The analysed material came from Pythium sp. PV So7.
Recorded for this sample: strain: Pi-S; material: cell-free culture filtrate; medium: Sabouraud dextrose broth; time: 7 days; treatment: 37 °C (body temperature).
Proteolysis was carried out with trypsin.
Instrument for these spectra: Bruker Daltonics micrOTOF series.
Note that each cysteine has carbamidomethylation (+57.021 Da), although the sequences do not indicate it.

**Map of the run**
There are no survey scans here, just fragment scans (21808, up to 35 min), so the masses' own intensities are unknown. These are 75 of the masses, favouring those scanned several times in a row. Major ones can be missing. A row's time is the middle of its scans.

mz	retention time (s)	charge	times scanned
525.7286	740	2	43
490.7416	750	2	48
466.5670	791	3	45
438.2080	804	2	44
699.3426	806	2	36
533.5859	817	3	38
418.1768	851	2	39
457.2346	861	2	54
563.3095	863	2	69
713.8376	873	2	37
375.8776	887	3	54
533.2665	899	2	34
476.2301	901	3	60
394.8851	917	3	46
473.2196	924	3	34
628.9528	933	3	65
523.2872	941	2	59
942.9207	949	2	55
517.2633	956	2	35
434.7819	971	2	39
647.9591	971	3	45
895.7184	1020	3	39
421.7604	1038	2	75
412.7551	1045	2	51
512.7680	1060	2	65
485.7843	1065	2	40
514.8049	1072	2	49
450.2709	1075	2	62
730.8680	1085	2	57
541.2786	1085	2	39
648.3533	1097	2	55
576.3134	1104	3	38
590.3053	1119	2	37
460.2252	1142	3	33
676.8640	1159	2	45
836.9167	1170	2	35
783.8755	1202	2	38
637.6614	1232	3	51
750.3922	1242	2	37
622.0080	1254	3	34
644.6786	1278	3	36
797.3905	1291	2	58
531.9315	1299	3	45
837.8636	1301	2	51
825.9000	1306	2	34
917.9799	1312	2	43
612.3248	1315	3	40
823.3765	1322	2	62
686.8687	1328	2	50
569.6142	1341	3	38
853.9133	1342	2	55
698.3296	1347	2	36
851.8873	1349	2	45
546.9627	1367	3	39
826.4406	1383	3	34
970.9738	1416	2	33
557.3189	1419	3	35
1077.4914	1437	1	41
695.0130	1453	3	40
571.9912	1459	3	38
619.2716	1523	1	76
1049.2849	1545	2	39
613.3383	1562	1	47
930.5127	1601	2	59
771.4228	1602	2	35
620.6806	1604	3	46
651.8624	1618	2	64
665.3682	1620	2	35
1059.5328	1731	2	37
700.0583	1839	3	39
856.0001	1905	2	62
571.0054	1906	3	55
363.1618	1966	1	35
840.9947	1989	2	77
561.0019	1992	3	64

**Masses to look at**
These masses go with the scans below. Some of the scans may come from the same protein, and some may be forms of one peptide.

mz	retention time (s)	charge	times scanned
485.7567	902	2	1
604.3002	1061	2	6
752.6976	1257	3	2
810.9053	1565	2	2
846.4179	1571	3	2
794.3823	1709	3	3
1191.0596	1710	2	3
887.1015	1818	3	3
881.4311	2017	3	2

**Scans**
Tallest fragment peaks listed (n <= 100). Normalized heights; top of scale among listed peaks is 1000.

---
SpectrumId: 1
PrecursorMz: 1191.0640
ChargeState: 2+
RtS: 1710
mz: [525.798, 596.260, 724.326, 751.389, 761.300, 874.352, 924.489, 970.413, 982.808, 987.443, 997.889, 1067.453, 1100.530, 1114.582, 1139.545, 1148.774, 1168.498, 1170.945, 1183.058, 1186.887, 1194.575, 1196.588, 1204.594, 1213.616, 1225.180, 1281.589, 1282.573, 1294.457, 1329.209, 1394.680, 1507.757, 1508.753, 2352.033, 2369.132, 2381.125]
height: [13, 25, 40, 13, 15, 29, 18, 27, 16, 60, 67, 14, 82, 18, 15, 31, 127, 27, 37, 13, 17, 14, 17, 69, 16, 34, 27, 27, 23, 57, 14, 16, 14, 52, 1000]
Assigned peaks: y5 at 596.260; y6 +Q at 724.326; y9 +DEV at 1067.453; y10 +T at 1168.498; y11 +I at 1281.589; y12 +L at 1394.680; y13 +L at 1507.757; b7 at 874.352; b8 +L at 987.443; b9 +L at 1100.530; b10 +I at 1213.616; b8-NH3 at 970.413; b10-NH3 at 1196.588; precursor at 2381.125; y13 13C at 1508.753
Proposed sequence: ICDENELLLITDEVQCGFGR 0.90

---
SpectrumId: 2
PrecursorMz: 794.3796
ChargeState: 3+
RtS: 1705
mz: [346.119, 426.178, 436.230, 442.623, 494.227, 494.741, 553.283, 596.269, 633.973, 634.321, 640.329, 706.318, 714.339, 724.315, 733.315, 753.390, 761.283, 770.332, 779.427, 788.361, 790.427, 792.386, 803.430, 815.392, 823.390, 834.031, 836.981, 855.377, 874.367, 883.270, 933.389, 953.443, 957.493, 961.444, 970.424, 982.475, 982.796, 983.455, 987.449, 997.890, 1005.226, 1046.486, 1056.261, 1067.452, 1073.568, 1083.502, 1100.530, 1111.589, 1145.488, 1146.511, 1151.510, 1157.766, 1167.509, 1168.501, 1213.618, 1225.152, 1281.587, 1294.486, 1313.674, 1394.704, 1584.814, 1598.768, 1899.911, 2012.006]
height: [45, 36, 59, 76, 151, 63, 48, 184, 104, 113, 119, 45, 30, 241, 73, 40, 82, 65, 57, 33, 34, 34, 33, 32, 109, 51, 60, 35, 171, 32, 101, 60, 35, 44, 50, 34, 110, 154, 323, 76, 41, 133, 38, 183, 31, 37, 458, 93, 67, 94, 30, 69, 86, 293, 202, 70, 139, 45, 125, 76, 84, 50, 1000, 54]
Same neutral mass as scan 1, at another charge and at about the same time. Recurring here: scan 1's b8, b9, b10, y5, y6, y9, y10 and y11.
Assigned peaks: y4 at 436.230; y5 +C at 596.269; y6 +Q at 724.315; y7 +V at 823.390; y9 +DE at 1067.452; y10 +T at 1168.501; y11 +I at 1281.587; b6 at 761.283; b7 +L at 874.367; b8 +L at 987.449; b9 +L at 1100.530; b10 +I at 1213.618; b8-NH3 at 970.424; b9-NH3 at 1083.502; precursor-H2O^3 at 788.361; int. QCG at 346.119
Proposed sequence: ICDENELLLITDEVQCGFGR 0.99

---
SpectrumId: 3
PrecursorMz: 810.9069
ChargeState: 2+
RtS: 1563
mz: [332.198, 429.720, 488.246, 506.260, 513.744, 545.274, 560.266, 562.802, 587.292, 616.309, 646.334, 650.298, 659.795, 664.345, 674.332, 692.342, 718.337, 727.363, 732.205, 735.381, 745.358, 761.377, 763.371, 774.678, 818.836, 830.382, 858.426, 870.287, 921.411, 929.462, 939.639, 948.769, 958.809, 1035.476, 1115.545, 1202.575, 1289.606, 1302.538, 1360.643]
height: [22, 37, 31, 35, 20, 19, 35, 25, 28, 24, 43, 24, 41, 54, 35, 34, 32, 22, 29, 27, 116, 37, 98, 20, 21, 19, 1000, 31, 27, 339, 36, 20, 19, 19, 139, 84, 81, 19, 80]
Assigned peaks: y6 at 761.377; y7 +P at 858.426; y7^2 at 429.720; y8 +A at 929.462; y9 +W at 1115.545; y10 +S at 1202.575; y11 +S at 1289.606; y12 +A at 1360.643; b3 +LFA at 332.198; b5 +SS at 506.260; b6 +W at 692.342; b7 +A at 763.371; b5-H2O at 488.246; b6-H2O at 674.332; b7-H2O at 745.358; a6 at 664.345; a7 at 735.381
Proposed sequence: LFASSWAPPAWMTR 0.99

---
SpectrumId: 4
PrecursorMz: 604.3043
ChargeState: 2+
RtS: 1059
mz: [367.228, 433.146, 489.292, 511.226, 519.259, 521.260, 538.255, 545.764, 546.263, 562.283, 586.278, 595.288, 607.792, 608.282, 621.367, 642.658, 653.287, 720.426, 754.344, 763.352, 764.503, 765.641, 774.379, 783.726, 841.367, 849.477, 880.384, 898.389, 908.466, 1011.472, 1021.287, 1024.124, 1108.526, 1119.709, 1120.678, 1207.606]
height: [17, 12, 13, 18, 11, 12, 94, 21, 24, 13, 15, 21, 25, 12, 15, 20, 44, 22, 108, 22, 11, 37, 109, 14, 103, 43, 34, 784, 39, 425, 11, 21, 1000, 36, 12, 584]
Assigned peaks: y4 at 538.255; y5 +D at 653.287; y7 +ST at 841.367; y8 +G at 898.389; y9 +I at 1011.472; y10 +P at 1108.526; y8-H2O at 880.384; y10-H2O^2 at 545.764; y10-H2O^2 13C at 546.263
Proposed sequence: VPIGSTDFSER 0.99

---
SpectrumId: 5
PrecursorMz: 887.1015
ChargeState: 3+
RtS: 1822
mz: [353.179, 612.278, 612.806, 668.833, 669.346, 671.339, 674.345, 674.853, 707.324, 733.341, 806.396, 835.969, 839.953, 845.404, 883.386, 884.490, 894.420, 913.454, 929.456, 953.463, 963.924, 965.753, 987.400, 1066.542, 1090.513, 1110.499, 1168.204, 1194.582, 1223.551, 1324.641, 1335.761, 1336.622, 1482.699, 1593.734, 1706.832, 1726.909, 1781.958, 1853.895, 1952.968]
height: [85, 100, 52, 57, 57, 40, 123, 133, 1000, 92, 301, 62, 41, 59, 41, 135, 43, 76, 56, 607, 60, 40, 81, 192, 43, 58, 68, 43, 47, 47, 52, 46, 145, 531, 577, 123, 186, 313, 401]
Assigned peaks: y5 at 707.324; y6 +V at 806.396; y7 +F at 953.463; y8 +L at 1066.542; b10 at 1223.551; b10^2 at 612.278; b11 +L at 1336.622; b11^2 at 668.833; b12^2 +E at 733.341; b13 +Q at 1593.734; b14 +L at 1706.832; b15 +F at 1853.895; b16 +V at 1952.968; y14-H2O^2 at 913.454; b14-NH3^2 at 845.404
Proposed sequence: QRPGDFDYMLLEQLFVPQFCR 0.90

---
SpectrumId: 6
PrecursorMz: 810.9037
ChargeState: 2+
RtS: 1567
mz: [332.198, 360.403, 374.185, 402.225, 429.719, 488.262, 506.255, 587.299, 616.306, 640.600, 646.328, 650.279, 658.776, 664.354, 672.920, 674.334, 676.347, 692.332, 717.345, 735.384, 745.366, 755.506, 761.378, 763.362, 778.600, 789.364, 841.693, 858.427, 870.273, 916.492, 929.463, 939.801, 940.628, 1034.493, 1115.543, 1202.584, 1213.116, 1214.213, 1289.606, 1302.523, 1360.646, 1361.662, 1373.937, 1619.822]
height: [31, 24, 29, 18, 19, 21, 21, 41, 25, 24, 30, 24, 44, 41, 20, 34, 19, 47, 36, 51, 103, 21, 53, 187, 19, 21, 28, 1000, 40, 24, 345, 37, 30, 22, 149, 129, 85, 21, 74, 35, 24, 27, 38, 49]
Same precursor as scan 3 and at about the same time. Recurring here: that scan's y6, y7, y7^2, y8, y9, y10, y11 and y12.
Assigned peaks: y6 at 761.378; y7 +P at 858.427; y7^2 at 429.719; y8 +A at 929.463; y9 +W at 1115.543; y10 +S at 1202.584; y11 +S at 1289.606; y12 +A at 1360.646; b3 +LFA at 332.198; b5 +SS at 506.255; b6 +W at 692.332; b7 +A at 763.362; b6-H2O at 674.334; b7-H2O at 745.366; a7 at 735.384
Proposed sequence: LFASSWAPPAWMTR 0.99

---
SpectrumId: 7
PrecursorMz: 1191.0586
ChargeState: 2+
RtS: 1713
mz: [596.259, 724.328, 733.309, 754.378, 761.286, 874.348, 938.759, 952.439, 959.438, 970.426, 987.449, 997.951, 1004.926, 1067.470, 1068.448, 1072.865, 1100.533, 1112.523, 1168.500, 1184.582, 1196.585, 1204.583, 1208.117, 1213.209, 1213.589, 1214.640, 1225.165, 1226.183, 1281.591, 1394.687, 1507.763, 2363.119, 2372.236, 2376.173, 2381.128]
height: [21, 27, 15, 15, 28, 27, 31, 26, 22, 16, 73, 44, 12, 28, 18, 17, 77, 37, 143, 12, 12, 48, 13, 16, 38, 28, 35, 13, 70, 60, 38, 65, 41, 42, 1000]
Same precursor as scan 1 and at about the same time. Recurring here: scan 1's b10, y5, y6, y9, y10, y11, y12 and y13.
Assigned peaks: y5 at 596.259; y6 +Q at 724.328; y8 +EV at 952.439; y9 +D at 1067.470; y10 +T at 1168.500; y11 +I at 1281.591; y12 +L at 1394.687; y13 +L at 1507.763; y13^2 at 754.378; b6 at 761.286; b7 +L at 874.348; b8 +L at 987.449; b9 +L at 1100.533; b10 +I at 1213.589; b8-NH3 at 970.426; b10-NH3 at 1196.585; precursor at 2381.128
Proposed sequence: ICDENELLLITDEVQCGFGR 0.90

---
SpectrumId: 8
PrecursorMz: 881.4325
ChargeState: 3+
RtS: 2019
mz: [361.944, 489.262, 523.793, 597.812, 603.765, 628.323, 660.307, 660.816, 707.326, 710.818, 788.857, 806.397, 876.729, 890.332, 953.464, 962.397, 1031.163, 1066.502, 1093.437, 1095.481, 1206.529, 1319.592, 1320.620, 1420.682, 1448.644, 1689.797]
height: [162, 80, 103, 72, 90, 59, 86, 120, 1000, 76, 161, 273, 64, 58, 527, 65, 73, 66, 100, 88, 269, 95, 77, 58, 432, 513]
Against scan 5, the neutral mass is about 17.01 Da lighter. Shared peaks include scan 5's y5, y6 and y7. Shifted by that mass, divided by the ion's charge: that scan's b10 to 1206.529, b10^2 to 603.765, b11 to 1319.592, b14 to 1689.797.
Assigned peaks: y5 at 707.326; y6 +V at 806.397; y7 +F at 953.464; y9^2 +QL at 597.812; b8 at 962.397; b9 +M at 1093.437; b10 +L at 1206.529; b10^2 at 603.765; b11 +L at 1319.592; b11^2 at 660.307; b12 +E at 1448.644; b13^2 +Q at 788.857; b14 +L at 1689.797
Proposed sequence: [Gln->pyro-Glu]-QRPGDFDYMLLEQLFVPQFCR 0.90

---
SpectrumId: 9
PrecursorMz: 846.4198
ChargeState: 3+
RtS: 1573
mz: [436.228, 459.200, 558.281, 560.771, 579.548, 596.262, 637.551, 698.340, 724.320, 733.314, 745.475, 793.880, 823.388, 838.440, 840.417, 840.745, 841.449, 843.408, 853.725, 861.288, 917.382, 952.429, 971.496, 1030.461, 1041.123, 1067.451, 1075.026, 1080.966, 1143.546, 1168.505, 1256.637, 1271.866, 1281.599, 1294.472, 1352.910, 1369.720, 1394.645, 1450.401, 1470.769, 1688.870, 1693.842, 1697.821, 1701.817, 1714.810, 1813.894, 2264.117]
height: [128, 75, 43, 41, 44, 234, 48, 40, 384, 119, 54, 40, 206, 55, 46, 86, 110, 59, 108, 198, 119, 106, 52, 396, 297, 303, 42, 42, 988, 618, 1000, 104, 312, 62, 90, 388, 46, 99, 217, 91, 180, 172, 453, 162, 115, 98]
Against scan 2, the neutral mass is about 156.12 Da heavier. Shared peaks include scan 2's y4, y5, y6, y7, y9, y10 and y11. Shifted by that mass: that scan's b6 to 917.382 (b7 here), b8 to 1143.546 (b9 here), b9 to 1256.637 (b10 here), b10 to 1369.720 (b11 here).
Assigned peaks: y4 at 436.228; y5 +C at 596.262; y6 +Q at 724.320; y7 +V at 823.388; y8 +E at 952.429; y9 +D at 1067.451; y10 +T at 1168.505; y11 +I at 1281.599; b7 at 917.382; b7^2 at 459.200; b8 +L at 1030.461; b9 +L at 1143.546; b10 +L at 1256.637; b11 +I at 1369.720; b12 +T at 1470.769; b14 +DE at 1714.810; b15 +V at 1813.894; b16^2 +Q at 971.496; b14-NH3 at 1697.821; precursor-H2O^3 at 840.417; precursor-NH3^3 at 840.745
Proposed sequence: RICDENELLLITDEVQCGFGR 0.99

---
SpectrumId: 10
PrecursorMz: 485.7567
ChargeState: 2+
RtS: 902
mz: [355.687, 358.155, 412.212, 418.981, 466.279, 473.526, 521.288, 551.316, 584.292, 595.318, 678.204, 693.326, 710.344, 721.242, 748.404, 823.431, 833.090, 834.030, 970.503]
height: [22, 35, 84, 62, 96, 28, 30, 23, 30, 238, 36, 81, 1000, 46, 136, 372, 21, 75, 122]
Assigned peaks: y3 +YKR at 466.279; y4 +E at 595.318; y5 +D at 710.344; y6 +L at 823.431; y6^2 at 412.212; y5-NH3 at 693.326; precursor at 970.503
Proposed sequence: FLDEYKR 0.99

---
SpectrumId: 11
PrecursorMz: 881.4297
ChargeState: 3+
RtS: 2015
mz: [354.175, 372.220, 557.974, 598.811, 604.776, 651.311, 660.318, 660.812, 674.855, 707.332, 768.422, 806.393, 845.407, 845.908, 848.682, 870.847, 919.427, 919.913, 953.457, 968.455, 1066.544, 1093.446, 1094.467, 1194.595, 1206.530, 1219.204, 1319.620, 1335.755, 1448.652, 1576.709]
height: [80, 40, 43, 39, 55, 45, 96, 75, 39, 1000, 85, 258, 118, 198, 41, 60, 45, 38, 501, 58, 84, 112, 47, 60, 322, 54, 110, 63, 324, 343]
The same precursor as scan 8 and at about the same time. Recurring here: scan 8's b9, b10, b11, b11^2, b12, y5, y6 and y7.
Assigned peaks: y5 at 707.332; y5^2 at 354.175; y6 +V at 806.393; y7 +F at 953.457; y8 +L at 1066.544; y9 +Q at 1194.595; b9 at 1093.446; b10 +L at 1206.530; b11 +L at 1319.620; b11^2 at 660.318; b12 +E at 1448.652; b13 +Q at 1576.709; b14^2 +L at 845.407; b16^2 +FV at 968.455; b11-H2O^2 at 651.311; b14^2 13C at 845.908
Proposed sequence: [Gln->pyro-Glu]-QRPGDFDYMLLEQLFVPQFCR 0.90

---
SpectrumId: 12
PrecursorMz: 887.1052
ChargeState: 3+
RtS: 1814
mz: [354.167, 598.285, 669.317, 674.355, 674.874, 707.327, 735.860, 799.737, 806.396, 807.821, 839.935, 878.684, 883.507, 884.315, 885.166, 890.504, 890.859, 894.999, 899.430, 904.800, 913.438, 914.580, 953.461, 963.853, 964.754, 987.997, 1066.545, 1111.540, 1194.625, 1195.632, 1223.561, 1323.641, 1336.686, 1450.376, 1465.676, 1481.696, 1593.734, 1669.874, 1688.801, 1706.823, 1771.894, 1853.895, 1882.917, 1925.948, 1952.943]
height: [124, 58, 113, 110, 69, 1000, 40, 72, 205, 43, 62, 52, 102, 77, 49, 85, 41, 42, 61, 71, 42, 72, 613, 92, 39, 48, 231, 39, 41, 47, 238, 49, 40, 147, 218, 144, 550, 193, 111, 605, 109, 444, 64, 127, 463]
Same precursor as scan 5 and at about the same time. Shared peaks include scan 5's b13, b14, b15, b16, y5, y6, y7 and y8.
Assigned peaks: y5 at 707.327; y5^2 at 354.167; y6 +V at 806.396; y7 +F at 953.461; y8 +L at 1066.545; y9 +Q at 1194.625; y10 +E at 1323.641; b10 at 1223.561; b12 +LE at 1465.676; b13 +Q at 1593.734; b14 +L at 1706.823; b15 +F at 1853.895; b16 +V at 1952.943; b14-H2O at 1688.801; y9 13C at 1195.632
Proposed sequence: QRPGDFDYMLLEQLFVPQFCR 0.90

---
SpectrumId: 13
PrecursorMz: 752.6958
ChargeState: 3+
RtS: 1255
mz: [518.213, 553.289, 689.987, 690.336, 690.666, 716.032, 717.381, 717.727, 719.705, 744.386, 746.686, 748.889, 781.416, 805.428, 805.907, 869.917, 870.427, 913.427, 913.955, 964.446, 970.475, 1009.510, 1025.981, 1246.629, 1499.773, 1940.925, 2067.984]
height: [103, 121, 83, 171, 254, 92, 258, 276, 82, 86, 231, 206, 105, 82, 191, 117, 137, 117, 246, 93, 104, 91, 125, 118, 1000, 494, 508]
Assigned peaks: y4 at 553.289; y6 +VE at 781.416; y8 +DL at 1009.510; y14^2 at 869.917; y15^2 +S at 913.427; y16^2 +N at 970.475; y17 +Q at 2067.984; y17^3 at 689.987; b5 at 518.213; y17-NH3^2 at 1025.981; precursor-H2O^3 at 746.686
Proposed sequence: TSQNSELNNMQDLVEDYKK 0.90

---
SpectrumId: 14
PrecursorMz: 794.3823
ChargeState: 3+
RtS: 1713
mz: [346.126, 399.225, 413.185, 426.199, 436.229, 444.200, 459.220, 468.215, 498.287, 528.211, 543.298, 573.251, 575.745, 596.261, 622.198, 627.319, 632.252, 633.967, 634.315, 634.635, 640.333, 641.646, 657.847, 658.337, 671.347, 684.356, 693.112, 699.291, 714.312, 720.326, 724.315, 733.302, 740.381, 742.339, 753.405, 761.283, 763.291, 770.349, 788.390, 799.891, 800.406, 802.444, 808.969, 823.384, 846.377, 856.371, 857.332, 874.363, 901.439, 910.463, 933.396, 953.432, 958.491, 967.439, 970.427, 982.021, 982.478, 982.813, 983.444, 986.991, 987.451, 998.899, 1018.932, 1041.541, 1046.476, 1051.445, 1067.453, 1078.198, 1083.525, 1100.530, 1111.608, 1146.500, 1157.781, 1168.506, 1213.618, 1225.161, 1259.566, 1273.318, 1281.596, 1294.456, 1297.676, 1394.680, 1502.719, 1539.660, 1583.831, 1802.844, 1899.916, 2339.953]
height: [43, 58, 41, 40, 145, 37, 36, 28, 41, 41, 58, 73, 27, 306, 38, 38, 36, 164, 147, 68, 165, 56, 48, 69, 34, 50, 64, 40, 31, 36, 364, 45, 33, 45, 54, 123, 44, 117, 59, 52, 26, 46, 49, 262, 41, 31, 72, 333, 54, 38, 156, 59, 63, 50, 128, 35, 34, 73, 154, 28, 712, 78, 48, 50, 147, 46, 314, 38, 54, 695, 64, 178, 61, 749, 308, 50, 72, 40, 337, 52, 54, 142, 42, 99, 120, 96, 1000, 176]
The same precursor as scan 2 and at about the same time. Recurring here: scan 2's b10, y4, y5, y6, y7, y9, y10 and y11.
Assigned peaks: y4 at 436.229; y5 +C at 596.261; y6 +Q at 724.315; y7 +V at 823.384; y9 +DE at 1067.453; y10 +T at 1168.506; y11 +I at 1281.596; y12 +L at 1394.680; b6 at 761.283; b7 +L at 874.363; b8 +L at 987.451; b9 +L at 1100.530; b10 +I at 1213.618; y8-NH3^2 at 468.215; y10-H2O^2 at 575.745; b7-NH3 at 857.332; b8-NH3 at 970.427; int. TDE at 346.126
Proposed sequence: ICDENELLLITDEVQCGFGR 0.99

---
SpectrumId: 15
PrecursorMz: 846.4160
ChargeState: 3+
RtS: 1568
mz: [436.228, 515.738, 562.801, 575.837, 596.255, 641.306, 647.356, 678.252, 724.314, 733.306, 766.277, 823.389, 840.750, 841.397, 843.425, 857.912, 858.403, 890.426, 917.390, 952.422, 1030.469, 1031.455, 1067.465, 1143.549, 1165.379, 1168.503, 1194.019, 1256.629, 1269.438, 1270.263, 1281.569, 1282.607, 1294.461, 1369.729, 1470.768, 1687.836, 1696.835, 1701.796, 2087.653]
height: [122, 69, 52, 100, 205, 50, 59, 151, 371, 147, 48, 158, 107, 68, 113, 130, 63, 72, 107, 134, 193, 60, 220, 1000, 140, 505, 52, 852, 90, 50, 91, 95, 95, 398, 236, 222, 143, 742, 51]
Same precursor as scan 9 and at about the same time. Recurring here: that scan's b12, y4, y5, y6, y7, y8, y9 and y10.
Assigned peaks: y4 at 436.228; y5 +C at 596.255; y6 +Q at 724.314; y7 +V at 823.389; y8 +E at 952.422; y9 +D at 1067.465; y10 +T at 1168.503; y11 +I at 1281.569; y11^2 at 641.306; b7 at 917.390; b8 +L at 1030.469; b8^2 at 515.738; b9 +L at 1143.549; b10 +L at 1256.629; b11 +I at 1369.729; b12 +T at 1470.768; b14^2 +DE at 857.912; b14-H2O at 1696.835; precursor-NH3^3 at 840.750
Proposed sequence: RICDENELLLITDEVQCGFGR 0.99

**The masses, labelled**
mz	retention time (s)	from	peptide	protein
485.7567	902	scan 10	FLDEYKR	RING-type domain-containing protein (A0AAD5LQU4)
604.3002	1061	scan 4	VPIGSTDFSER	RING-type domain-containing protein (A0AAD5LQU4)
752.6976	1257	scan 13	TSQNSELNNMQDLVEDYKK	KRT2 of Homo sapiens (or a close relative), a contaminant
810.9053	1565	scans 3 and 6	LFASSWAPPAWMTR	RING-type domain-containing protein (A0AAD5LQU4)
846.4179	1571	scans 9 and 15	RICDENELLLITDEVQCGFGR	Ornithine aminotransferase (A0AAD5LZ88)
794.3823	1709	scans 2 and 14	ICDENELLLITDEVQCGFGR	Ornithine aminotransferase (A0AAD5LZ88)
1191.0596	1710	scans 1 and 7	ICDENELLLITDEVQCGFGR	Ornithine aminotransferase (A0AAD5LZ88)
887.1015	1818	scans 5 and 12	QRPGDFDYMLLEQLFVPQFCR	Uncharacterized protein (A0AAD5LA21)
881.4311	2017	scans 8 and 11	[Gln->pyro-Glu]-QRPGDFDYMLLEQLFVPQFCR	Uncharacterized protein (A0AAD5LA21)

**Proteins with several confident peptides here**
- Scans 1, 2, 7, 9, 14 and 15: 2 peptides of Ornithine aminotransferase (P43SY_011641, A0AAD5LZ88, Pythium insidiosum). These scans cover residues 6-26 of its 130 residues.
- Scans 3, 4, 6 and 10: 3 peptides of RING-type domain-containing protein (P43SY_005846, A0AAD5LQU4, Pythium insidiosum). These scans cover residues 488-498, 543-556 and 584-590 of its 2252 residues.